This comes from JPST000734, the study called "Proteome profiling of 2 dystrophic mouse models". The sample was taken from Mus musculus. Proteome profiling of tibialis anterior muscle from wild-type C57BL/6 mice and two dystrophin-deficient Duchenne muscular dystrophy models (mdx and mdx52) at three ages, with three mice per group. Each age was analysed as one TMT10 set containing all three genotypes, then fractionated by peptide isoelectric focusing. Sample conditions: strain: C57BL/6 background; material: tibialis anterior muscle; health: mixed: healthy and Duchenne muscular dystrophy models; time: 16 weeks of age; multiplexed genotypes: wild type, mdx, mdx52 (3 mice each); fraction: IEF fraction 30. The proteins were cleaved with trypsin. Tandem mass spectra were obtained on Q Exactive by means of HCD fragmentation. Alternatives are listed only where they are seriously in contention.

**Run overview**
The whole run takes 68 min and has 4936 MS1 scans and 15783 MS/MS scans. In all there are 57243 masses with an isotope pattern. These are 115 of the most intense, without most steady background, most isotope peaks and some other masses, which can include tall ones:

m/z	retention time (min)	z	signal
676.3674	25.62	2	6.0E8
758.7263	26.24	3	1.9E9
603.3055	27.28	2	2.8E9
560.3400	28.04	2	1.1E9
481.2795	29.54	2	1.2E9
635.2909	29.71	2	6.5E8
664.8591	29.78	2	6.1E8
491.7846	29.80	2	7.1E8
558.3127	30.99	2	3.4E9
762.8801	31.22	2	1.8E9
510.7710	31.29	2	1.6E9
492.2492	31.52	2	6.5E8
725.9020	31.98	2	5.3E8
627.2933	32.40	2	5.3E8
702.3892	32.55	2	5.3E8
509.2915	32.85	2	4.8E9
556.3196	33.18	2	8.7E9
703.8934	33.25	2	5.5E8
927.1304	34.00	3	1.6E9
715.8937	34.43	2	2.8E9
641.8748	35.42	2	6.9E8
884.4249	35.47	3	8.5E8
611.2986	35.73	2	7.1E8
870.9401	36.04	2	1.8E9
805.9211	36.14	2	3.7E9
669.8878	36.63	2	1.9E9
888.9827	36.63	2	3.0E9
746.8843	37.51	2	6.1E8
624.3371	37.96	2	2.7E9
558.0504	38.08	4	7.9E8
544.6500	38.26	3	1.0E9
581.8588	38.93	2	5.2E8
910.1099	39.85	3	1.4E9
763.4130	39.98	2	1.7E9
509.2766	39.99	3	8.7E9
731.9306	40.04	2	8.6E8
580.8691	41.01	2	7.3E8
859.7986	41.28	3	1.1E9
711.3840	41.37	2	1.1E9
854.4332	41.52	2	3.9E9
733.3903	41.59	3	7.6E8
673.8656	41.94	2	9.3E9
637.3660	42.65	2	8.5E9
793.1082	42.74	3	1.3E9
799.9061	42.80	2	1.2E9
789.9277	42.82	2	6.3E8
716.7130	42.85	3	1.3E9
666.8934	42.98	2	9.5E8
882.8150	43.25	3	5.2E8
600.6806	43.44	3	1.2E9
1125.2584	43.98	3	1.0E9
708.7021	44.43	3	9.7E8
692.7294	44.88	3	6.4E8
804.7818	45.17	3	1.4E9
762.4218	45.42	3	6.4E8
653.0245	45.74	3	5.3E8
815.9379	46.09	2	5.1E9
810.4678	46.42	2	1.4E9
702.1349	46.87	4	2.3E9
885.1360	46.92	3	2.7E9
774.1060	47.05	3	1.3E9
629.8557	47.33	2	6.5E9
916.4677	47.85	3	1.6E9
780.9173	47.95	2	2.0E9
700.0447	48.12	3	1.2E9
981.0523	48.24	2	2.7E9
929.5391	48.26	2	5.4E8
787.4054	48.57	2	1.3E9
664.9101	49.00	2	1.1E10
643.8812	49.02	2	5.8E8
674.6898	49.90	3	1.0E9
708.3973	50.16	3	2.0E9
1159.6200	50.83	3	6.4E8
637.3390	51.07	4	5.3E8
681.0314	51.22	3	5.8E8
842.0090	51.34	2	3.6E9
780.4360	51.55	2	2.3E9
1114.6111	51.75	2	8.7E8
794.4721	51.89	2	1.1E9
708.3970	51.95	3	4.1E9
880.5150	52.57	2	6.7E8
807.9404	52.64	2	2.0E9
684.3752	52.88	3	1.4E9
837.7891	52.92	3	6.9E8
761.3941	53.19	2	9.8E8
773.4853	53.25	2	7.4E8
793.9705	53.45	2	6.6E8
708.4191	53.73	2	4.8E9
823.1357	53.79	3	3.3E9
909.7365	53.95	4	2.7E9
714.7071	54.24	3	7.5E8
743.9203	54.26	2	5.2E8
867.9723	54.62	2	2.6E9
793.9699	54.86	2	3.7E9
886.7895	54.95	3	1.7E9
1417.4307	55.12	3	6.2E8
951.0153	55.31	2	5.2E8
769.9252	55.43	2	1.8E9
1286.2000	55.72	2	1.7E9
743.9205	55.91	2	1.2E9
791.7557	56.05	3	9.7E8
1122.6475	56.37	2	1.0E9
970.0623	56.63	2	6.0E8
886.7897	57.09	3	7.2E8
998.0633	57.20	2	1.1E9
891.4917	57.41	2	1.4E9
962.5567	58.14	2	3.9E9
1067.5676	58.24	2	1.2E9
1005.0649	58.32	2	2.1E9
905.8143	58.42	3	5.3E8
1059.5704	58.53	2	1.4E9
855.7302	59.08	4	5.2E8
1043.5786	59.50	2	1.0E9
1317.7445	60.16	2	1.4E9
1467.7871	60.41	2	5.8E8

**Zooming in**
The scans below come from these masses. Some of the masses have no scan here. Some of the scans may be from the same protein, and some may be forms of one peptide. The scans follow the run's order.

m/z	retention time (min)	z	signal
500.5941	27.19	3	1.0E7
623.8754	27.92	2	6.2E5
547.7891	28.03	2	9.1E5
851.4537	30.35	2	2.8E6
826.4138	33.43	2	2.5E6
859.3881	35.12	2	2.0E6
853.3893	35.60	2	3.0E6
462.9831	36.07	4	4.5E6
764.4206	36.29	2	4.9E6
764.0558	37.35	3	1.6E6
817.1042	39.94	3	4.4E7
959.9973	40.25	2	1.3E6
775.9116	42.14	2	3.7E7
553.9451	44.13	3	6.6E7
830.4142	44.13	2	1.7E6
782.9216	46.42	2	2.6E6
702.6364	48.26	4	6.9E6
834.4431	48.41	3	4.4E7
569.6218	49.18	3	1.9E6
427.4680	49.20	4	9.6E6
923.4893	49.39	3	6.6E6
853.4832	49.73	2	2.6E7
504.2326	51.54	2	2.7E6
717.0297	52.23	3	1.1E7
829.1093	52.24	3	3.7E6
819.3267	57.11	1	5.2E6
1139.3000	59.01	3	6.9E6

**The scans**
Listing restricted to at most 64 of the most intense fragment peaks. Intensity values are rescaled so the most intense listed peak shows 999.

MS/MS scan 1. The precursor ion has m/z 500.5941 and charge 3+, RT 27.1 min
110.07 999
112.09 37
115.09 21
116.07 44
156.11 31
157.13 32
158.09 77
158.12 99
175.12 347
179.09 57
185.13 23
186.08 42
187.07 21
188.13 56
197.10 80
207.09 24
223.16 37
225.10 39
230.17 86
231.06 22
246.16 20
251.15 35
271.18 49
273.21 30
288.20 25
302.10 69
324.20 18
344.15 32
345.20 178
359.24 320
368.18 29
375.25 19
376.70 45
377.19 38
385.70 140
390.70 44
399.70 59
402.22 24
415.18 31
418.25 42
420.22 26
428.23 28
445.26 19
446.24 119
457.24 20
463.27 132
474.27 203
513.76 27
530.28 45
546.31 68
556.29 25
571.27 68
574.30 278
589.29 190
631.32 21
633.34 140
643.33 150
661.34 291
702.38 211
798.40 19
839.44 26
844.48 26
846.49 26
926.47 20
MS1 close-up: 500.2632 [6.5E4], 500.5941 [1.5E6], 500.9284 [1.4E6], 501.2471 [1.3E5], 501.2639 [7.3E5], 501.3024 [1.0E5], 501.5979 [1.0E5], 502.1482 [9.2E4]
Proposed peptides:
1) [TMT6plex]-DTQSHLDDALR (prob. 75%)
Peak labels: 110.07 imm H, 112.09 imm R-NH3, 157.13 internal AL-CO, 158.09 y1-NH3, 175.12 y1, 185.13 internal AL, 187.07 internal DA, 197.10 internal SH-CO, 207.09 internal SH-H2O, 223.16 internal HL-CO, 225.10 internal SH, 230.17 intact tag, 231.06 internal DD, 251.15 internal HL, 271.18 y2-NH3, 288.20 y2, 302.10 internal DDA, 344.15 internal LDD, 345.20 b1, 359.24 y3, 390.70 b5-H2O(2+), 399.70 b5(2+), 415.18 internal LDDA, 418.25 a2, 420.22 y7(2+), 428.23 b2-H2O, 446.24 b2, 457.24 y4-NH3, 474.27 y4, 513.76 b7(2+), 546.31 a3, 556.29 b3-H2O, 571.27 b8(2+), 574.30 b3, 589.29 y5, 633.34 a4, 643.33 b4-H2O, 661.34 b4, 702.38 y6, 798.40 b5, 839.44 y7, 926.47 y8

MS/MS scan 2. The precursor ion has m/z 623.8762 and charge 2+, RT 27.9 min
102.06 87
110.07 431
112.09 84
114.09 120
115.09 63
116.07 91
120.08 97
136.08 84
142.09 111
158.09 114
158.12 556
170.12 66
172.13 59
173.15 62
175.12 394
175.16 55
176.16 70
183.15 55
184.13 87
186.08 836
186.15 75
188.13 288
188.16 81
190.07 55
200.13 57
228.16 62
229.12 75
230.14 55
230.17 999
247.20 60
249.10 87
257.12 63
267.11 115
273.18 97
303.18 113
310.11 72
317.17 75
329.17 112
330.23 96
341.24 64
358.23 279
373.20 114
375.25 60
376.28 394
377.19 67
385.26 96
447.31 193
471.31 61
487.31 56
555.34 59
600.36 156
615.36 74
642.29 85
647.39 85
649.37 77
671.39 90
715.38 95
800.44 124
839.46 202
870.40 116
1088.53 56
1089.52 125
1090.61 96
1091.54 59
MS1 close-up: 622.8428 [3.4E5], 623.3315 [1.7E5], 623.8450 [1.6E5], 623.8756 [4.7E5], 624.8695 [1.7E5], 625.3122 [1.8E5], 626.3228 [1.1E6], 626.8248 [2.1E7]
Proposed peptides:
1) [TMT6plex]-QLEAEAK[TMT6plex] (prob. 99%)
Protein: Pre-B-cell leukemia transcription factor-interacting protein 1 (Pbxip1, Q3TVI8)
Peak labels: 102.06 imm E, 230.17 intact tag, 330.23 a1, 358.23 b1, 376.28 y1, 447.31 y2, 471.31 b2, 600.36 b3, 615.36 prec-NH3(2+), 647.39 y4, 671.39 b4, 800.44 b5

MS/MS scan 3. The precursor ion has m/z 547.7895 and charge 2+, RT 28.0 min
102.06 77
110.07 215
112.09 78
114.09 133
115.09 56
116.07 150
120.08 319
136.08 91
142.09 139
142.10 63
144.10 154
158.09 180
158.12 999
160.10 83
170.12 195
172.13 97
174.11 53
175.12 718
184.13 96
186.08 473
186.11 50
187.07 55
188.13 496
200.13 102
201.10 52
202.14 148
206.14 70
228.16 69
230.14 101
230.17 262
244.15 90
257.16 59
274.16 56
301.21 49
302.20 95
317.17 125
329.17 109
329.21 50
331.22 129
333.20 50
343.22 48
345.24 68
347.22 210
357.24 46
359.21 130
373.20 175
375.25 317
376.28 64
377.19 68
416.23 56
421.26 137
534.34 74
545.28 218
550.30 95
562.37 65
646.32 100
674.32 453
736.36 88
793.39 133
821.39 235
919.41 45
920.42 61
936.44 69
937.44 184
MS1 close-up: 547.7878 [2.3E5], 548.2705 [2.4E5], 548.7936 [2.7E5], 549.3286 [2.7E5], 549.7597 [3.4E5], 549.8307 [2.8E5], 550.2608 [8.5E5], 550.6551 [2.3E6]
Proposed peptides:
1) [TMT6plex]-EGEEFVR (prob. 98%)
Protein: Nuclear exosome regulator NRDE2 (Nrde2, Q80XC6)
Peak labels: 102.06 imm E, 112.09 imm R-NH3, 120.08 imm F, 158.09 y1-NH3, 175.12 y1, 230.17 intact tag, 257.16 y2-NH3, 331.22 a1, 359.21 b1, 416.23 b2, 421.26 y3, 545.28 b3, 550.30 y4, 646.32 a4, 674.32 b4, 736.36 y6, 793.39 a5, 821.39 b5

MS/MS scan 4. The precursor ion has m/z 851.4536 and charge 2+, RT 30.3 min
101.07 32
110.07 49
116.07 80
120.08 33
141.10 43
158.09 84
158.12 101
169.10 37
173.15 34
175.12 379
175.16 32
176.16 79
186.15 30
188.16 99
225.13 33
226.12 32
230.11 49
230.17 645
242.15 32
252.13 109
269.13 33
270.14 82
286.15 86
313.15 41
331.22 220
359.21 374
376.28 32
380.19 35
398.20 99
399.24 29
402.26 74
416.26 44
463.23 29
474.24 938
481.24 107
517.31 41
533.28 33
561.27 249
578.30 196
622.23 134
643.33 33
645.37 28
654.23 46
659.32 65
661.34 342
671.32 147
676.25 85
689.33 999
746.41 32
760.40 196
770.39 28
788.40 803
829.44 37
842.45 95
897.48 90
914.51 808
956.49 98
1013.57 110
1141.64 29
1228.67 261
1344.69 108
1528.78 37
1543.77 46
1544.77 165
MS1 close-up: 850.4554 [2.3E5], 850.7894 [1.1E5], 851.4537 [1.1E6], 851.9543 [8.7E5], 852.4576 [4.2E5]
Proposed peptides:
1) [TMT6plex]-EDSQVPATQTLQR (prob. 99%)
Protein: A-kinase anchor protein 12 (Akap12, Q9WTQ5)
Peak labels: 101.07 imm Q, 141.10 internal PA-CO, 158.09 y1-NH3, 169.10 internal PA, 175.12 y1, 230.11 internal TQ, 230.17 intact tag, 242.15 internal LQ, 252.13 internal PAT-H2O, 270.14 internal PAT, 286.15 y2-NH3, 331.22 a1, 359.21 b1, 398.20 internal PATQ, 399.24 y3-NH3, 416.26 y3, 474.24 b2, 517.31 y4, 533.28 a3, 561.27 b3, 645.37 y5, 661.34 a4, 671.32 b4-H2O, 689.33 b4, 746.41 y6, 760.40 a5, 770.39 b5-H2O, 788.40 b5, 842.45 prec-H2O(2+), 897.48 y8-NH3, 914.51 y8, 956.49 b7, 1013.57 y9, 1141.64 y10, 1228.67 y11

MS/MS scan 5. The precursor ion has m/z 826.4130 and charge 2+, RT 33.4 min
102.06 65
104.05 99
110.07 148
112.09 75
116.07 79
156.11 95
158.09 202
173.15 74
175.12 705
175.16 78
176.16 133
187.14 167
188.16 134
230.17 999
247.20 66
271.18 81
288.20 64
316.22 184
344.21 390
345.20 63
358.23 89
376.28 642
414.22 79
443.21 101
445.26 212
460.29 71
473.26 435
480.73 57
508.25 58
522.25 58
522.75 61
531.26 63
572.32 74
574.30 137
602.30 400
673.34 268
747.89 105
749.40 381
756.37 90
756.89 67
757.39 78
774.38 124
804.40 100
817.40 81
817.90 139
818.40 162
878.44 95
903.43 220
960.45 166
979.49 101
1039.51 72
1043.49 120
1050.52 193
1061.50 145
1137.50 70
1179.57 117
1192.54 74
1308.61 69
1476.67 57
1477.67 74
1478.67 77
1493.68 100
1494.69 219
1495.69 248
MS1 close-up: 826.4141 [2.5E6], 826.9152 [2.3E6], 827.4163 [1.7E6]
Proposed peptides:
1) [TMT6plex]-NEEATEGTMATLR (prob. 99%)
Protein: Obscurin (Obscn, A2AAJ9)
Peak labels: 102.06 imm E, 104.05 imm M, 112.09 imm R-NH3, 158.09 y1-NH3, 175.12 y1, 230.17 intact tag, 271.18 y2-NH3, 288.20 y2, 316.22 a1, 344.21 b1, 445.26 a2, 460.29 y4, 473.26 b2, 574.30 a3, 602.30 b3, 673.34 b4, 749.40 y7, 756.37 b5-H2O, 774.38 b5, 817.40 prec-H2O(2+), 817.90 prec-NH3(2+), 818.40 prec-NH3(2+) M+1, 878.44 y8, 903.43 b6, 960.45 b7, 979.49 y9, 1043.49 b8-H2O, 1050.52 y10, 1061.50 b8, 1179.57 y11, 1192.54 b9, 1308.61 y12

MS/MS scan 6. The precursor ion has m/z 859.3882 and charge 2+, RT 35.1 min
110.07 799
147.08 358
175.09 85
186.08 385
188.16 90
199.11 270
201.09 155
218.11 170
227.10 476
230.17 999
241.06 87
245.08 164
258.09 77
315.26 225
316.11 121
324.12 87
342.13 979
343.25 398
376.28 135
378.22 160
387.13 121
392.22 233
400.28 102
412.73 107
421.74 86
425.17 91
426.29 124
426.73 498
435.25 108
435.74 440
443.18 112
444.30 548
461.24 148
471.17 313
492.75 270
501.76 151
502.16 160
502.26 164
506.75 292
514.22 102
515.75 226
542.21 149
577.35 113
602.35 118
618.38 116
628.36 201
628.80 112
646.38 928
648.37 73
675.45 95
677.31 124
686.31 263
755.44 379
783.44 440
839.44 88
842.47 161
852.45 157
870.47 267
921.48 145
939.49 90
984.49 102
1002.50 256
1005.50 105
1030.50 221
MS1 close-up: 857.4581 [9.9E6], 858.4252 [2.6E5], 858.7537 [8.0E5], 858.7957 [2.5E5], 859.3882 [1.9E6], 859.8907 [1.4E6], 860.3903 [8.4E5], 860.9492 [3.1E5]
Proposed peptides:
1) [TMT6plex]-LTW[Oxidation]HSC[Carbamidomethyl]PEDEAQ (prob. 75%)
Protein: Chromobox protein homolog 3 (Cbx3, P23198), if the peptide is right
Peak labels: 110.07 imm H, 147.08 y1, 201.09 y2-NH3, 218.11 y2, 230.17 intact tag, 315.26 a1, 316.11 internal DEA, 324.12 internal PED-H2O, 342.13 internal PED, 343.25 b1, 387.13 internal C[Carbamidomethyl]PE, 426.29 b2-H2O, 444.30 b2, 471.17 internal PEDE, 502.16 internal C[Carbamidomethyl]PED, 506.75 b6-H2O(2+), 515.75 b6(2+), 542.21 internal PEDEA, 618.38 a3, 628.36 b3-H2O, 628.80 b8(2+), 646.38 b3, 677.31 b9-H2O(2+), 686.31 b9(2+), 755.44 a4, 783.44 b4, 842.47 a5, 852.45 b5-H2O, 870.47 b5, 1002.50 a6, 1030.50 b6

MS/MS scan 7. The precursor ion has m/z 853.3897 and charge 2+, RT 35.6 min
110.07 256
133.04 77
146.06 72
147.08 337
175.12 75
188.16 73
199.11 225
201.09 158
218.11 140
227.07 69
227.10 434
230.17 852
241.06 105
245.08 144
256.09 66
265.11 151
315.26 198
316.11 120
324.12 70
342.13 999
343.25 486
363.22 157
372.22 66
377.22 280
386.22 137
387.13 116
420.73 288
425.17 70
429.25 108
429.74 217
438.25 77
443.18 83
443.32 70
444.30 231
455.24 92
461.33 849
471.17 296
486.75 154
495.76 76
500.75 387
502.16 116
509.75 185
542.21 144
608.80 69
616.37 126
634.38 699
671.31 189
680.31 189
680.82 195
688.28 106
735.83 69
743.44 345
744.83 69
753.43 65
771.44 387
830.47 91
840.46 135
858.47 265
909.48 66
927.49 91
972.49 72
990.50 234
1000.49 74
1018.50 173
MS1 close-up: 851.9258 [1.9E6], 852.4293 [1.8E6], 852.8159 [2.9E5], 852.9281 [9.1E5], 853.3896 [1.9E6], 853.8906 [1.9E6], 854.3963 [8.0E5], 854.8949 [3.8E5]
Proposed peptides:
1) [TMT6plex]-LTW[Trp->Kynurenin]HSC[Carbamidomethyl]PEDEAQ (prob. 90%)
Protein: Chromobox protein homolog 3 (Cbx3, P23198)
Peak labels: 110.07 imm H, 133.04 imm C(cam), 147.08 y1, 201.09 y2-NH3, 218.11 y2, 230.17 intact tag, 315.26 a1, 316.11 internal DEA, 324.12 internal PED-H2O, 342.13 internal PED, 343.25 b1, 387.13 internal C[Carbamidomethyl]PE, 444.30 b2, 471.17 internal PEDE, 500.75 b6-H2O(2+), 502.16 internal C[Carbamidomethyl]PED, 509.75 b6(2+), 542.21 internal PEDEA, 616.37 b3-H2O, 634.38 b3, 671.31 b9-H2O(2+), 680.31 b9(2+), 680.82 b9(2+) M+1, 688.28 y6, 735.83 b10-H2O(2+), 743.44 a4, 744.83 b10(2+), 753.43 b4-H2O, 771.44 b4, 830.47 a5, 840.46 b5-H2O, 858.47 b5, 990.50 a6, 1000.49 b6-H2O, 1018.50 b6

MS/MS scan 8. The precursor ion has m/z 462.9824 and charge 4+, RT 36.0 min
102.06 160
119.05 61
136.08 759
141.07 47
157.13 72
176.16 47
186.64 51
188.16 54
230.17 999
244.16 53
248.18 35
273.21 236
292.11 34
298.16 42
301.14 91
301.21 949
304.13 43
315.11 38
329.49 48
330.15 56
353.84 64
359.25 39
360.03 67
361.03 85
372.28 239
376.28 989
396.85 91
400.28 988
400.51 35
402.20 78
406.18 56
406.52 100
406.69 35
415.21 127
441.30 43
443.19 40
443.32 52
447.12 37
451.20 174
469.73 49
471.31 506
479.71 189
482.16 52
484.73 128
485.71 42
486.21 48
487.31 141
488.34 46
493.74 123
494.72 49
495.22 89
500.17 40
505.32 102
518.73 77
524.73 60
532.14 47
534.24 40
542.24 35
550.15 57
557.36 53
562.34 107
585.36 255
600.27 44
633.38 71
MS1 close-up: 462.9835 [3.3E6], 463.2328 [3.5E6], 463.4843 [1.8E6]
Proposed peptides:
1) [TMT6plex]-AVANYDSVEAGEK[TMT6plex] and a calcium ion in place of two protons (+37.947 Da), position not fixed by the fragments (prob. 90%)
Protein: Peroxisomal multifunctional enzyme type 2 (Hsd17b4, P51660)
Peak labels: 102.06 imm E, 136.08 imm Y, 230.17 intact tag, 244.16 y2-H2O(2+), 273.21 a1, 301.21 b1, 359.25 y1-NH3, 372.28 a2, 376.28 y1, 400.28 b2, 443.32 a3, 471.31 b3, 484.73 y7-H2O(2+), 487.31 y2-H2O, 493.74 y7(2+), 505.32 y2, 542.24 y8-H2O(2+), 557.36 a4, 562.34 y3, 585.36 b4, 633.38 y4

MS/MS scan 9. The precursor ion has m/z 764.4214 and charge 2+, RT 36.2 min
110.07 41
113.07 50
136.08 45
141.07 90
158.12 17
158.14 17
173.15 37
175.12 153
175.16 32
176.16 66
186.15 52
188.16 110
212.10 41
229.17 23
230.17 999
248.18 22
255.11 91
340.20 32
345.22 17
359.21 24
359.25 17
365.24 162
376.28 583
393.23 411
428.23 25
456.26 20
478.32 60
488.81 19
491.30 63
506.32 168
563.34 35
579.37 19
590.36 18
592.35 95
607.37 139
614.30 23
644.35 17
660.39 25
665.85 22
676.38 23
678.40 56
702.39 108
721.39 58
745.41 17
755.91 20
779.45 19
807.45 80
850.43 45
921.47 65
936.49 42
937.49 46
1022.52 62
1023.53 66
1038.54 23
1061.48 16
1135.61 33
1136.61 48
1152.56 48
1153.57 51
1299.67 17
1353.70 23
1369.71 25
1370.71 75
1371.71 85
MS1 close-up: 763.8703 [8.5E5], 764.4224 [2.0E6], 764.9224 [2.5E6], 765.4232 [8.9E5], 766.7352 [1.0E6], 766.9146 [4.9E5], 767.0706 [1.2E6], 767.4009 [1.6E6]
Proposed peptides:
1) [TMT6plex]-YLTAEETDK[TMT6plex] (prob. 99%)
Protein: Nuclear receptor coactivator 5 (Ncoa5, Q91W39)
Peak labels: 136.08 imm Y, 230.17 intact tag, 359.25 y1-NH3, 365.24 a1, 376.28 y1, 393.23 b1, 478.32 a2, 491.30 y2, 506.32 b2, 579.37 a3, 592.35 y3, 607.37 b3, 660.39 b4-H2O, 678.40 b4, 721.39 y4, 779.45 a5, 807.45 b5, 850.43 y5, 921.47 y6, 936.49 b6, 937.49 b6 M+1, 1022.52 y7, 1023.53 y7 M+1, 1135.61 y8, 1152.56 b8, 1153.57 b8 M+1

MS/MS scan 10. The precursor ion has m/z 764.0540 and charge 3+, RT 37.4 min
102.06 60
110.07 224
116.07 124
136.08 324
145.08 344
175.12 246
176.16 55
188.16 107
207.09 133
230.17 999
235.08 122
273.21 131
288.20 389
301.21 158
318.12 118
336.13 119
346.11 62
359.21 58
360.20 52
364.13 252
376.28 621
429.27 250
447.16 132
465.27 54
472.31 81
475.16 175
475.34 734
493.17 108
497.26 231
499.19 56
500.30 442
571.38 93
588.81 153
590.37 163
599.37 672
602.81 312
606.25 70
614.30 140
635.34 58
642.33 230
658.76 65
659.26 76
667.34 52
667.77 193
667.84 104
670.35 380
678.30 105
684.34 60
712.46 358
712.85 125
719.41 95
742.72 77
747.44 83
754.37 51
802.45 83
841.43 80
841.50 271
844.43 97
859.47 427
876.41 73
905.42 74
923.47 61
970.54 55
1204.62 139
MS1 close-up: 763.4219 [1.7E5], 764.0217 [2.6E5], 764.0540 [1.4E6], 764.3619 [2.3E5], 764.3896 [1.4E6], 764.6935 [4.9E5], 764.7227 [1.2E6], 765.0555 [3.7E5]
Proposed peptides:
1) [TMT6plex]-AQAVLEED[Dehydrated]HYGM[Oxidation]EDVK[TMT6plex] (prob. 85%)
Protein: Lon protease homolog, mitochondrial (Lonp1, Q8CGK3)
Peak labels: 102.06 imm E, 110.07 imm H, 136.08 imm Y, 207.09 internal D[Dehydrated]H-CO, 230.17 intact tag, 235.08 internal D[Dehydrated]H, 273.21 a1, 301.21 b1, 346.11 internal ED[Dehydrated]H-H2O, 364.13 internal ED[Dehydrated]H, 376.28 y1, 429.27 b2, 472.31 a3, 475.34 y2, 493.17 internal EED[Dehydrated]H, 500.30 b3, 571.38 a4, 590.37 y3, 599.37 b4, 602.81 b9(2+), 684.34 b10(2+), 712.46 b5, 712.85 b11(2+), 719.41 y4, 742.72 prec-CH4SO(3+), 802.45 y5-CH4SO, 841.50 b6, 859.47 y6-CH4SO, 923.47 y6, 970.54 b7, 1204.62 b9

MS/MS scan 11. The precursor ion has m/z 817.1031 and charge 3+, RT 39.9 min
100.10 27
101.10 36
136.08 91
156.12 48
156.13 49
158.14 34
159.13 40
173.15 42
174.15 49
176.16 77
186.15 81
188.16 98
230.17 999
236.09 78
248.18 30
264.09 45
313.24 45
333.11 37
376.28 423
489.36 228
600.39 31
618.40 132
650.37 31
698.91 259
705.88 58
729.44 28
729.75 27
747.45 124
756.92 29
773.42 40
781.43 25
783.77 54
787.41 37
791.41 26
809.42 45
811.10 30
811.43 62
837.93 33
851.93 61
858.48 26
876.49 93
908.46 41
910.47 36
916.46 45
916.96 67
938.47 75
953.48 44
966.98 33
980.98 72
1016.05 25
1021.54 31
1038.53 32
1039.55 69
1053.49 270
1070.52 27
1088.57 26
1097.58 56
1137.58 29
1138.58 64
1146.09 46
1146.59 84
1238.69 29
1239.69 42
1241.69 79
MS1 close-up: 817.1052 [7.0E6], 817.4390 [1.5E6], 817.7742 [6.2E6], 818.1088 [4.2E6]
Proposed peptides:
1) [TMT6plex]-YSTK[Succinyl]EDK[TMT6plex]YEEEIK[TMT6plex] (prob. 90%)
Protein: Tropomyosin beta chain (Tpm2, P58774)
Peak labels: 136.08 imm Y, 230.17 intact tag, 376.28 y1, 489.36 y2, 600.39 y3-H2O, 618.40 y3, 650.37 internal K[TMT6plex]YE, 698.91 y7(2+), 705.88 b7(2+), 729.44 y4-H2O, 747.45 y4, 781.43 a4, 787.41 b8(2+), 791.41 b4-H2O, 809.42 b4, 811.10 prec-H2O(3+), 811.43 prec-NH3(3+), 851.93 b9(2+), 858.48 y5-H2O, 876.49 y5, 910.47 a5, 916.46 b10(2+), 916.96 b10(2+) M+1, 938.47 b5, 980.98 b11(2+), 1021.54 y6-H2O, 1039.55 y6, 1053.49 b6

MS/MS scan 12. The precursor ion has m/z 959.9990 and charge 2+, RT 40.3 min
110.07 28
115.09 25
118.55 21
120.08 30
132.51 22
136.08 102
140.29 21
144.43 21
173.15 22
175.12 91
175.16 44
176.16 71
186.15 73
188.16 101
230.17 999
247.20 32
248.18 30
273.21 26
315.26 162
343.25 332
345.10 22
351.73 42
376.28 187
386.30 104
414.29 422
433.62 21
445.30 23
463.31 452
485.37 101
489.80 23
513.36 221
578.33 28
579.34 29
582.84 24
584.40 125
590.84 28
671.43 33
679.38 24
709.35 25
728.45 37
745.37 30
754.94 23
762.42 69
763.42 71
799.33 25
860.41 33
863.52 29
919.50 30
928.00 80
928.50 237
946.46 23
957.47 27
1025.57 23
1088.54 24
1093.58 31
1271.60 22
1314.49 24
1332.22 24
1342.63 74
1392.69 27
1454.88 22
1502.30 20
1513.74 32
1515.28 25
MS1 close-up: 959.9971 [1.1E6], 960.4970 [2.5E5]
Proposed peptides:
1) [TMT6plex]-LAVASGYSDM[Oxidation]TDSK[TMT6plex] (prob. 99%)
Protein: Probable E3 ubiquitin-protein ligase DTX2 (Dtx2, Q8R3P2)
Peak labels: 136.08 imm Y, 230.17 intact tag, 315.26 a1, 343.25 b1, 376.28 y1, 386.30 a2, 414.29 b2, 445.30 y2-H2O, 463.31 y2, 485.37 a3, 513.36 b3, 578.33 y3, 584.40 b4, 671.43 b5, 679.38 y4, 728.45 b6, 762.42 y5-CH4SO, 928.00 prec-CH4SO(2+), 1093.58 b9, 1271.60 y10-CH4SO, 1342.63 y11-CH4SO, 1392.69 b12-CH4SO

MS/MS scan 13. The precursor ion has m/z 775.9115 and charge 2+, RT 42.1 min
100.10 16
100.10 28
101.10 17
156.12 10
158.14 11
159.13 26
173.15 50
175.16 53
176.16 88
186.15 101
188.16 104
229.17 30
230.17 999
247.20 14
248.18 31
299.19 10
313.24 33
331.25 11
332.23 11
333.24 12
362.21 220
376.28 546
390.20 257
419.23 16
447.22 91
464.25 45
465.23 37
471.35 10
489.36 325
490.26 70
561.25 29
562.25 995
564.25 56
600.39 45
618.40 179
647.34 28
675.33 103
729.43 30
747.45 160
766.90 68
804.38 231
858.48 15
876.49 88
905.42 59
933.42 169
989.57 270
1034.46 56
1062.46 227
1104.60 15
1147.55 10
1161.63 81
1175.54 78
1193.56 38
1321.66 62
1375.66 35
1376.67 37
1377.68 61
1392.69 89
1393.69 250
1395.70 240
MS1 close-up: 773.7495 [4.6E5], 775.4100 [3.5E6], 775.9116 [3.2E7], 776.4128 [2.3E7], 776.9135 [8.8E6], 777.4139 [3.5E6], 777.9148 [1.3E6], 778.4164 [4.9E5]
Proposed peptides:
1) [TMT6plex]-C[Carbamidomethyl]GDLEEELK[TMT6plex] (prob. 99%)
Protein: Tropomyosin beta chain (Tpm2, P58774) (or a close relative)
Peak labels: 230.17 intact tag, 362.21 a1, 376.28 y1, 390.20 b1, 419.23 a2, 447.22 b2, 471.35 y2-H2O, 489.36 y2, 562.25 b3, 600.39 y3-H2O, 618.40 y3, 647.34 a4, 675.33 b4, 729.43 y4-H2O, 747.45 y4, 766.90 prec-H2O(2+), 804.38 b5, 858.48 y5-H2O, 876.49 y5, 905.42 a6, 933.42 b6, 989.57 y6, 1034.46 a7, 1062.46 b7, 1104.60 y7, 1147.55 a8, 1161.63 y8, 1175.54 b8

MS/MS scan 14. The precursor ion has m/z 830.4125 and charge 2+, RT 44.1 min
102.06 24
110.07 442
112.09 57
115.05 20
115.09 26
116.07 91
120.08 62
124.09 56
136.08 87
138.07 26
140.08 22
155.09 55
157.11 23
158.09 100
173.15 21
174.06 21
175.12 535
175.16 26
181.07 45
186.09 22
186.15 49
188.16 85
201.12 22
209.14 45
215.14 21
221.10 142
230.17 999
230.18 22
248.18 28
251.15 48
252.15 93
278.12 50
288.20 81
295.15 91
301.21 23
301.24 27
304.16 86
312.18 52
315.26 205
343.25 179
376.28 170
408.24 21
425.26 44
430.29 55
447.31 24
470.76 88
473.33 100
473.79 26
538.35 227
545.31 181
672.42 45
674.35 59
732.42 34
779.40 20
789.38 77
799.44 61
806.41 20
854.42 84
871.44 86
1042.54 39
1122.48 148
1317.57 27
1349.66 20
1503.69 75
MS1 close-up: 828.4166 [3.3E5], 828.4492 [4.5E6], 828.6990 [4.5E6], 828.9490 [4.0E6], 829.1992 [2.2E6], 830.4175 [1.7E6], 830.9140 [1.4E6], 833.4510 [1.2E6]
Proposed peptides:
1) [TMT6plex]-ISDEDW[Dioxidation]DIIHR (prob. 90%)
Protein: Peroxisomal multifunctional enzyme type 2 (Hsd17b4, P51660)
Peak labels: 102.06 imm E, 110.07 imm H, 112.09 imm R-NH3, 157.11 y1-H2O, 158.09 y1-NH3, 175.12 y1, 230.17 intact tag, 251.15 internal IH, 295.15 y2-NH3, 312.18 y2, 315.26 a1, 343.25 b1, 408.24 y3-NH3, 425.26 y3, 430.29 b2, 538.35 y4, 545.31 b3, 674.35 b4, 789.38 b5, 854.42 y6-NH3, 871.44 y6, 1122.48 b7, 1317.57 y10

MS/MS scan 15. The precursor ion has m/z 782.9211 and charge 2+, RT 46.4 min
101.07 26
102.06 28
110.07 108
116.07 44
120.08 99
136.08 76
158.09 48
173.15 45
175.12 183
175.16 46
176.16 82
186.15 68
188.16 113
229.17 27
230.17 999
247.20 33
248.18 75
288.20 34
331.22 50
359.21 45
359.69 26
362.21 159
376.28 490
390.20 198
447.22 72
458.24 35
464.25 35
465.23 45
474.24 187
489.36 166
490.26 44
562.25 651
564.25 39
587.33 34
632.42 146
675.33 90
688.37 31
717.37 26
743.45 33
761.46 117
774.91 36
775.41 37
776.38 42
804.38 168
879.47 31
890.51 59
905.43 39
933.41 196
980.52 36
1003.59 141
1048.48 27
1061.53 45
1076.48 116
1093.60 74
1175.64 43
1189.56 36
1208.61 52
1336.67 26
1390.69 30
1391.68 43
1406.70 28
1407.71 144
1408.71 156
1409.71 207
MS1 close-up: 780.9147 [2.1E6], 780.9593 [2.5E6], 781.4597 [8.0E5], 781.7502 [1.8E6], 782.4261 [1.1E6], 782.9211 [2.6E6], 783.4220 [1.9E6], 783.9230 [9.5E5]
Relative to scan 13, the neutral mass is about 14.02 Da heavier. Recurring here: that scan's b1, b2, b3, b4, b5, b6, y1 and y2. Shifted by that mass: scan 13's b7 to 1076.48, b8 to 1189.56, y3 to 632.42, y4 to 761.46, y5 to 890.51.
Proposed peptides:
1) [TMT6plex]-C[Carbamidomethyl]GDLEEE[Methyl]LK[TMT6plex] (prob. 90%)
Protein: Tropomyosin beta chain (Tpm2, P58774) (or a close relative)
Peak labels: 102.06 imm E, 230.17 intact tag, 362.21 a1, 376.28 y1, 390.20 b1, 447.22 b2, 489.36 y2, 562.25 b3, 632.42 y3, 675.33 b4, 743.45 y4-H2O, 761.46 y4, 776.38 a5, 804.38 b5, 890.51 y5, 905.43 a6, 933.41 b6, 1003.59 y6, 1048.48 a7, 1076.48 b7, 1175.64 y8, 1189.56 b8

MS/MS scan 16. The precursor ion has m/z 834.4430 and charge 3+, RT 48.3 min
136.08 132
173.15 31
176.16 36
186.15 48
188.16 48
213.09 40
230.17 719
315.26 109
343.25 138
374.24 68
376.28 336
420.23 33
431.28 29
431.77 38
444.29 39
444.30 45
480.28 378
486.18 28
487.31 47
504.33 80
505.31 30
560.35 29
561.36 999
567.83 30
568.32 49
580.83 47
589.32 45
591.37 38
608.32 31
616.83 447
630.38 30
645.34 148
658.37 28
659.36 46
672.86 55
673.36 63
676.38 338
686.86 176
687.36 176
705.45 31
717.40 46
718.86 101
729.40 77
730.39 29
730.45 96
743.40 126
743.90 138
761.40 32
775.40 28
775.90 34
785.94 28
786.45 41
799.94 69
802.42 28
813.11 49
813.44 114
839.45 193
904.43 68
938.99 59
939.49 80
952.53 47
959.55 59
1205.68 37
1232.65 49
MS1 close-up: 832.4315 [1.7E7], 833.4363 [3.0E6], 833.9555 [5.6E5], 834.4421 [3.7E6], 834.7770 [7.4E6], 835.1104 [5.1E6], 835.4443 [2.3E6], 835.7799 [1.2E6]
Proposed peptides:
1) [TMT6plex]-ITFRPDSADGM[Oxidation]LLYN[Deamidated]GQK[TMT6plex] (prob. 99%)
Protein: Basement membrane-specific heparan sulfate proteoglycan core protein (Hspg2, Q05793)
Peak labels: 136.08 imm Y, 213.09 internal PD, 230.17 intact tag, 315.26 a1, 343.25 b1, 374.24 b4(2+), 376.28 y1, 420.23 y5(2+), 444.30 b2, 480.28 b6(2+), 486.18 internal PDSAD, 487.31 y2-NH3, 504.33 y2, 561.36 y3, 591.37 b3, 616.83 b9(2+), 645.34 b10(2+), 658.37 y4-H2O, 659.36 y4-NH3, 676.38 y4, 718.86 b11(2+), 730.45 b4-NH3, 775.40 b12(2+), 775.90 b12(2+) M+1, 813.11 prec-CH4SO(3+), 813.44 prec-CH4SO(3+) M+1, 839.45 y5, 952.53 y6, 959.55 b6, 1205.68 y9-CH4SO, 1232.65 b9

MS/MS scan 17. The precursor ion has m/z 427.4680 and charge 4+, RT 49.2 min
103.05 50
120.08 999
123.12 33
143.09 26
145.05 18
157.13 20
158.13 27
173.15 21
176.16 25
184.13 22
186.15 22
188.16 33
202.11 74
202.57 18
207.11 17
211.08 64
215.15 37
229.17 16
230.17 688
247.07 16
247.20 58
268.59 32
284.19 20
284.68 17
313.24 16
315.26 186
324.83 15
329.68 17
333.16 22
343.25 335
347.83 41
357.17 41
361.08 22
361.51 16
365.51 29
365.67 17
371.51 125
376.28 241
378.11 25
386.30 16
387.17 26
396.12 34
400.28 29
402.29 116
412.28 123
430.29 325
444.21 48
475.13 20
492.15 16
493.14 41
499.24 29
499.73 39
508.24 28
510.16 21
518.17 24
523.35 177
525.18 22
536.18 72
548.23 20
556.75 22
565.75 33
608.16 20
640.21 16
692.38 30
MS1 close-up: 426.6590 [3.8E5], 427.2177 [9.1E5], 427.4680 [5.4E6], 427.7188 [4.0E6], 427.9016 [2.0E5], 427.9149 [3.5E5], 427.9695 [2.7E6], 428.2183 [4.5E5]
Proposed peptides:
1) [TMT6plex]-LSFDQPNDFK[TMT6plex] and a calcium ion in place of two protons (+37.947 Da), position not fixed by the fragments (prob. 90%)
Protein: Basement membrane-specific heparan sulfate proteoglycan core protein (Hspg2, Q05793)
Peak labels: 120.08 imm F, 230.17 intact tag, 315.26 a1, 343.25 b1, 376.28 y1, 387.17 y4-NH3(2+), 402.29 a2, 412.28 b2-H2O, 430.29 b2, 444.21 y5(2+), 493.14 internal QPND[Cation:Ca], 499.24 y6-H2O(2+), 499.73 y6-NH3(2+), 508.24 y6(2+), 523.35 y2, 556.75 y7-H2O(2+), 565.75 y7(2+), 692.38 b4

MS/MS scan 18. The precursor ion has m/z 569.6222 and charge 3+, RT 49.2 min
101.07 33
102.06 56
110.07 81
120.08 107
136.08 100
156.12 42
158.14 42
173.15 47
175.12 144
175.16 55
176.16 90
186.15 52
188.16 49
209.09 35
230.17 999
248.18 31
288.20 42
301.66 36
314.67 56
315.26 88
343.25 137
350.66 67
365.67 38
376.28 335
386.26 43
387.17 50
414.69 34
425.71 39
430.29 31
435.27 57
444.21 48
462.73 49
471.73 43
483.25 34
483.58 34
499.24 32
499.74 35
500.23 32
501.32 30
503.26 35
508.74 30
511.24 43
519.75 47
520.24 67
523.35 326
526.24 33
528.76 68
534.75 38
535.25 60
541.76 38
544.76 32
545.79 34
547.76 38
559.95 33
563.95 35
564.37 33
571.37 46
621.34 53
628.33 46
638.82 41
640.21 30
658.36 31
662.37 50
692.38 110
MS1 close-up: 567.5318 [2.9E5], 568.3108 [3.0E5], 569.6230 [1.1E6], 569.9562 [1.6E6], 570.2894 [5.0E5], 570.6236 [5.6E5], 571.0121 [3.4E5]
The same neutral mass as scan 17, in a different charge state and at about the same time. A modification may sit on another residue here, which would move the fragments between the two sites. Recurring here: that scan's b1, b2, b4, y1, y2 and y5(2+).
Proposed peptides:
1) [TMT6plex]-LSFDQPNDFK[TMT6plex] and a potassium ion in place of a proton (+37.956 Da), position not fixed by the fragments (prob. 90%)
Protein: Basement membrane-specific heparan sulfate proteoglycan core protein (Hspg2, Q05793)
Peak labels: 101.07 imm Q, 120.08 imm F, 230.17 intact tag, 315.26 a1, 343.25 b1, 376.28 y1, 387.17 y4-NH3(2+), 430.29 b2, 444.21 y5(2+), 499.24 y6-H2O(2+), 499.74 y6-NH3(2+), 523.35 y2, 563.95 prec-NH3(3+), 692.38 b4

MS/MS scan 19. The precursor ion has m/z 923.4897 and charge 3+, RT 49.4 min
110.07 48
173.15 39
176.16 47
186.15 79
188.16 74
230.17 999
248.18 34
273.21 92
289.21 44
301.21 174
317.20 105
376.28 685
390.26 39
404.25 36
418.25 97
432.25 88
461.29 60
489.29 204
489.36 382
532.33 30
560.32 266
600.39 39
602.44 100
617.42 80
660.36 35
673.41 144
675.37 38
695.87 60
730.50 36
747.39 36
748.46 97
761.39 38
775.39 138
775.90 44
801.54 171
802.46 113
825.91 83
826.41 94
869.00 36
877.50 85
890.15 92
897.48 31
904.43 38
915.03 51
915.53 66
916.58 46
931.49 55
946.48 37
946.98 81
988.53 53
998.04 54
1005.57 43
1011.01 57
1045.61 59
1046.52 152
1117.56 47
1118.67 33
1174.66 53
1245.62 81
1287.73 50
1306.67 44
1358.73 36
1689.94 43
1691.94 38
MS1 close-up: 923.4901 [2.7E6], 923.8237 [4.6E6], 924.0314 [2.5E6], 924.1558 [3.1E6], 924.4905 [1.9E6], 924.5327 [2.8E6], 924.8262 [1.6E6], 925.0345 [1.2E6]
Proposed peptides:
1) [TMT6plex]-AMK[Succinyl]DEEK[TMT6plex]MELQEMQLK[TMT6plex] (prob. 90%)
Protein: Tropomyosin beta chain (Tpm2, P58774)
Peak labels: 230.17 intact tag, 273.21 a1, 301.21 b1, 376.28 y1, 404.25 a2, 432.25 b2, 489.36 y2, 600.39 y3-NH3, 617.42 y3, 660.36 b3, 695.87 b7(2+), 747.39 a4, 748.46 y4, 761.39 b8(2+), 775.39 b4, 825.91 b9(2+), 826.41 b9(2+) M+1, 877.50 y5, 904.43 b5, 946.48 b11(2+), 946.98 b11(2+) M+1, 988.53 y6-NH3, 1011.01 b12(2+)

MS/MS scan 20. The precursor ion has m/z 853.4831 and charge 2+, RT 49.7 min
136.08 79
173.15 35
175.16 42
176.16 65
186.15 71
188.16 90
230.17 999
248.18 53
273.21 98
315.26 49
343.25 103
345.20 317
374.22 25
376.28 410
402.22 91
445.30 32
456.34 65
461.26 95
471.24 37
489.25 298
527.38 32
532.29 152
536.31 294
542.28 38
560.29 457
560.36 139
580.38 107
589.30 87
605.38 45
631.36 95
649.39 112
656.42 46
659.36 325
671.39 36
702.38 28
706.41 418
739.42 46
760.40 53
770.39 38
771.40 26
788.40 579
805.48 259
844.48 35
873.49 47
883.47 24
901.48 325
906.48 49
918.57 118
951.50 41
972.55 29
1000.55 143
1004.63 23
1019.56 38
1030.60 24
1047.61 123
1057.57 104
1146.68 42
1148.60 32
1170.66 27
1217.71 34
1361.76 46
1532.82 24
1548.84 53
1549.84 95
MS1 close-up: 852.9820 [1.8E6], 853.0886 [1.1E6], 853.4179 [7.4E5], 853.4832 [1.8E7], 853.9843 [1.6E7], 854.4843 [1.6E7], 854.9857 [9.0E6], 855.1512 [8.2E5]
Proposed peptides:
1) [TMT6plex]-DGSAVEIVGLC[Carbamidomethyl]K[TMT6plex] (prob. 99%)
Protein: Glycogen debranching enzyme (Agl, F8VPN4)
Peak labels: 230.17 intact tag, 345.20 b1, 374.22 a2, 376.28 y1, 402.22 b2, 461.26 a3, 471.24 b3-H2O, 489.25 b3, 532.29 a4, 536.31 y2, 542.28 b4-H2O, 560.29 b4, 631.36 a5, 649.39 y3, 659.36 b5, 706.41 y4, 760.40 a6, 770.39 b6-H2O, 788.40 b6, 805.48 y5, 844.48 prec-H2O(2+), 873.49 a7, 883.47 b7-H2O, 901.48 b7, 918.57 y6, 972.55 a8, 1000.55 b8, 1047.61 y7, 1057.57 b9, 1146.68 y8, 1170.66 b10, 1217.71 y9, 1361.76 y11

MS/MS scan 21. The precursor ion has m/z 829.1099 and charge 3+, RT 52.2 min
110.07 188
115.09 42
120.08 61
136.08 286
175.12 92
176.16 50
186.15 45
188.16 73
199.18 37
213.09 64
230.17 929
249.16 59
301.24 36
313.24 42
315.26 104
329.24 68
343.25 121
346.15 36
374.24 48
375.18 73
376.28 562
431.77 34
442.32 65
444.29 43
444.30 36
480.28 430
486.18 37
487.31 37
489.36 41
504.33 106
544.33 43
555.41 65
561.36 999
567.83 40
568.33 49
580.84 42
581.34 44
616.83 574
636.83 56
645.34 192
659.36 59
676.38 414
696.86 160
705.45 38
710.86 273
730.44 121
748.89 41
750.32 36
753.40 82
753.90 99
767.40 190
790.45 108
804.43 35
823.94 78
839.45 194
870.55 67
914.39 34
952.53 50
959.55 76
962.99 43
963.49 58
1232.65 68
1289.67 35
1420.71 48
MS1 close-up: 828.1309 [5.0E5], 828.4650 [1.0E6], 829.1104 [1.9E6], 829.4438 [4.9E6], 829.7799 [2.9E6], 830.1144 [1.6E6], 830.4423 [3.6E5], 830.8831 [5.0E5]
Relative to scan 16, this peptide measures about 16.00 Da lighter. Recurring here: that scan's b9(2+), b10(2+), y1, y2, y3, y4, y5 and y6. Moved by the same mass, divided by the ion's charge: scan 16's b11(2+) to 710.86, b12(2+) to 767.40.
Proposed peptides:
1) [TMT6plex]-ITFRPDSADGMLLYN[Deamidated]GQK[TMT6plex] (prob. 99%)
Protein: Basement membrane-specific heparan sulfate proteoglycan core protein (Hspg2, Q05793)
Peak labels: 120.08 imm F, 136.08 imm Y, 213.09 internal PD, 230.17 intact tag, 315.26 a1, 343.25 b1, 374.24 b4(2+), 376.28 y1, 444.30 b2, 480.28 b6(2+), 486.18 internal PDSAD, 487.31 y2-NH3, 504.33 y2, 544.33 y3-NH3, 561.36 y3, 616.83 b9(2+), 636.83 b10-NH3(2+), 645.34 b10(2+), 659.36 y4-NH3, 676.38 y4, 710.86 b11(2+), 730.44 b4-NH3, 767.40 b12(2+), 823.94 b13(2+), 839.45 y5, 952.53 y6, 959.55 b6, 962.99 b15(2+), 963.49 b15(2+) M+1, 1232.65 b9, 1289.67 b10, 1420.71 b11

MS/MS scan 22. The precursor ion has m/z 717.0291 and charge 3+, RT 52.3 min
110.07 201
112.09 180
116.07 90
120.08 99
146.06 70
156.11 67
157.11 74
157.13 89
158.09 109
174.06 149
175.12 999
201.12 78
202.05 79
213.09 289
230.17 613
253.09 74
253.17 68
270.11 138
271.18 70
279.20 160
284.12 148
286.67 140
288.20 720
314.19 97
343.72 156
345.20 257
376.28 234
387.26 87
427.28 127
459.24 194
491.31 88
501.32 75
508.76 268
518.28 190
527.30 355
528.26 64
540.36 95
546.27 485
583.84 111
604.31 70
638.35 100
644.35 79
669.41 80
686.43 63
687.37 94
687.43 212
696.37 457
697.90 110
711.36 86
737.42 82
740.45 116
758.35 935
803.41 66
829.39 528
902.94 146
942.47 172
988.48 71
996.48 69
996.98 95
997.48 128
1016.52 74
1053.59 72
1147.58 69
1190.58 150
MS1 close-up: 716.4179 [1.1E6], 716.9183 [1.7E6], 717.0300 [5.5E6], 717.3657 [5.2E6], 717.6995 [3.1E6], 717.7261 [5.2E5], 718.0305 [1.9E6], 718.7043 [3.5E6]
Proposed peptides:
1) [TMT6plex]-DNSPDALSSW[Dioxidation]EELLRR (prob. 85%)
Protein: Pre-B-cell leukemia transcription factor-interacting protein 1 (Pbxip1, Q3TVI8)
Peak labels: 112.09 imm R-NH3, 157.11 y1-H2O, 158.09 y1-NH3, 175.12 y1, 201.12 internal LS, 213.09 internal PD, 230.17 intact tag, 279.20 y4(2+), 284.12 internal PDA, 314.19 y2-NH3, 343.72 y5(2+), 345.20 b1, 427.28 y3-NH3, 459.24 b2, 508.76 y7-NH3(2+), 518.28 a3, 528.26 b3-H2O, 540.36 y4-NH3, 546.27 b3, 604.31 y9(2+), 669.41 y5-NH3, 686.43 y5, 687.37 y11-H2O(2+), 696.37 y11(2+), 711.36 prec-NH3(3+), 758.35 b5, 829.39 b6, 902.94 y15(2+), 942.47 b7, 1016.52 y7-NH3, 1190.58 y9-NH3

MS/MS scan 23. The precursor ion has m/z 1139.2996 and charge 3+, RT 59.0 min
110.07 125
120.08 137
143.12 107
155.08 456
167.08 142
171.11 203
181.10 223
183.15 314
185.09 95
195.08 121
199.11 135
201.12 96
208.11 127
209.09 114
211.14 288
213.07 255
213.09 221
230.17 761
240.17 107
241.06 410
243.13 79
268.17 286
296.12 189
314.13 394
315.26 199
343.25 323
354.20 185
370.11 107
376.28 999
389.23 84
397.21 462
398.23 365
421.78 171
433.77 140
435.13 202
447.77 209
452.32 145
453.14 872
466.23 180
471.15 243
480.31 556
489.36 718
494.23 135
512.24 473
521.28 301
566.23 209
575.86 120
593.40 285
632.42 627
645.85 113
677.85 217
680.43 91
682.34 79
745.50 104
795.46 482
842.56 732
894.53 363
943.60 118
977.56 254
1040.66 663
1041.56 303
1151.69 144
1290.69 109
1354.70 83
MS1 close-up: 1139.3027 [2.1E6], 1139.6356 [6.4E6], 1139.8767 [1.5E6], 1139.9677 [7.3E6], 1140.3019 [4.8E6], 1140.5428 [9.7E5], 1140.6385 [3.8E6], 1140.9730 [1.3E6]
Proposed peptides:
1) [TMT6plex]-IHISDVM[Oxidation]PTDLPGLEDLGVQPTPLE[Methyl]LK[TMT6plex] (prob. 90%)
Protein: NADH dehydrogenase [ubiquinone] 1 alpha subcomplex subunit 9, mitochondrial (Ndufa9, Q9DC69)
Peak labels: 110.07 imm H, 143.12 internal GL-CO, 155.08 internal PG, 171.11 internal GL, 181.10 internal PT-H2O, 183.15 internal LP-CO, 199.11 internal PT, 201.12 internal IS, 211.14 internal LP, 230.17 intact tag, 243.13 internal LE, 268.17 internal LPG, 296.12 internal PTD-H2O, 314.13 internal PTD, 315.26 a1, 343.25 b1, 354.20 internal PLE[Methyl], 376.28 y1, 389.23 b5-H2O(2+), 397.21 internal PGLE, 398.23 b5(2+), 421.78 y5(2+), 447.77 b6(2+), 452.32 a2, 480.31 b2, 489.36 y2, 512.24 internal PGLED, 521.28 b7(2+), 575.86 y8-H2O(2+), 593.40 b3, 632.42 y3, 677.85 b10(2+), 680.43 b4, 745.50 y4, 795.46 b5, 842.56 y5, 894.53 b6, 943.60 y6, 977.56 b7-CH4SO, 1040.66 y7, 1041.56 b7, 1151.69 y8-NH3, 1290.69 b10-CH4SO, 1354.70 b10

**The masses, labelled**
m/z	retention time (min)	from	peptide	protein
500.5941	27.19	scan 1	[TMT6plex]-DTQSHLDDALR (uncertain)	-
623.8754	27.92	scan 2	[TMT6plex]-QLEAEAK[TMT6plex]	Pbxip1
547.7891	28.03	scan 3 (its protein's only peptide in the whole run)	[TMT6plex]-EGEEFVR	Nrde2 (rests on one peptide)
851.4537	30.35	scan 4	[TMT6plex]-EDSQVPATQTLQR	Akap12
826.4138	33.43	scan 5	[TMT6plex]-NEEATEGTMATLR	Obscn
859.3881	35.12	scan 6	[TMT6plex]-LTW[Oxidation]HSC[Carbamidomethyl]PEDEAQ (uncertain)	Cbx3, if the peptide is right
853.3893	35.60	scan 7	[TMT6plex]-LTW[Trp->Kynurenin]HSC[Carbamidomethyl]PEDEAQ	Cbx3
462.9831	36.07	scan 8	[TMT6plex]-AVANYDSVEAGEK[TMT6plex], carrying a calcium ion in place of two protons (+37.947 Da) at an undetermined site	Hsd17b4
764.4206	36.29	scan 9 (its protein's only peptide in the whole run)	[TMT6plex]-YLTAEETDK[TMT6plex]	Ncoa5 (rests on one peptide)
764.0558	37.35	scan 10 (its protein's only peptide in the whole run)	[TMT6plex]-AQAVLEED[Dehydrated]HYGM[Oxidation]EDVK[TMT6plex]	Lonp1 (rests on one peptide)
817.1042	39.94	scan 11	[TMT6plex]-YSTK[Succinyl]EDK[TMT6plex]YEEEIK[TMT6plex]	Tpm2
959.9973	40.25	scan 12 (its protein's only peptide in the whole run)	[TMT6plex]-LAVASGYSDM[Oxidation]TDSK[TMT6plex]	Dtx2 (rests on one peptide)
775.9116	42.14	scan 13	[TMT6plex]-C[Carbamidomethyl]GDLEEELK[TMT6plex]	Tpm2 (or a close relative)
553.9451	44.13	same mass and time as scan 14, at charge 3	[TMT6plex]-ISDEDW[Dioxidation]DIIHR	Hsd17b4
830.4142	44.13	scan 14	[TMT6plex]-ISDEDW[Dioxidation]DIIHR	Hsd17b4
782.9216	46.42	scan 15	[TMT6plex]-C[Carbamidomethyl]GDLEEE[Methyl]LK[TMT6plex]	Tpm2 (or a close relative)
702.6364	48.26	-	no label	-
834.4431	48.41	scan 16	[TMT6plex]-ITFRPDSADGM[Oxidation]LLYN[Deamidated]GQK[TMT6plex]	Hspg2
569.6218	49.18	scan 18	[TMT6plex]-LSFDQPNDFK[TMT6plex] with a potassium ion in place of a proton (+37.956 Da); the site is not settled	Hspg2
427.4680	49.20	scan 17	[TMT6plex]-LSFDQPNDFK[TMT6plex] + a calcium ion in place of two protons (+37.947 Da) (site open)	Hspg2
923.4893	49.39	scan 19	[TMT6plex]-AMK[Succinyl]DEEK[TMT6plex]MELQEMQLK[TMT6plex]	Tpm2
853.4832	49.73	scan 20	[TMT6plex]-DGSAVEIVGLC[Carbamidomethyl]K[TMT6plex]	Agl
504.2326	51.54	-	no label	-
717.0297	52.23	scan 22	[TMT6plex]-DNSPDALSSW[Dioxidation]EELLRR	Pbxip1
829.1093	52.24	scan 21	[TMT6plex]-ITFRPDSADGMLLYN[Deamidated]GQK[TMT6plex]	Hspg2
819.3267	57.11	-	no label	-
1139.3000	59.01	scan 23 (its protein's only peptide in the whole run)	[TMT6plex]-IHISDVM[Oxidation]PTDLPGLEDLGVQPTPLE[Methyl]LK[TMT6plex]	Ndufa9 (rests on one peptide)

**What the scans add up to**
- Scans 2 and 22: 2 peptides of Pre-B-cell leukemia transcription factor-interacting protein 1 (Pbxip1, Q3TVI8). These scans cover residues 386-392 and 561-576 of its 727 residues.
- Scans 8 and 14: 2 peptides of Peroxisomal multifunctional enzyme type 2 (Hsd17b4, P51660). These scans cover residues 69-81 and 111-121 of its 735 residues.
- Scans 11, 13, 15 and 19: 3 peptides of Tropomyosin beta chain (Tpm2, P58774). These scans cover residues 134-149, 190-198 and 214-226 of its 284 residues. 1 of the peptides could also come from a close relative.
- Scans 16, 17, 18 and 21: 2 peptides of Basement membrane-specific heparan sulfate proteoglycan core protein (Hspg2, Q05793). These scans cover residues 542-551 and 3011-3028 of its 3707 residues.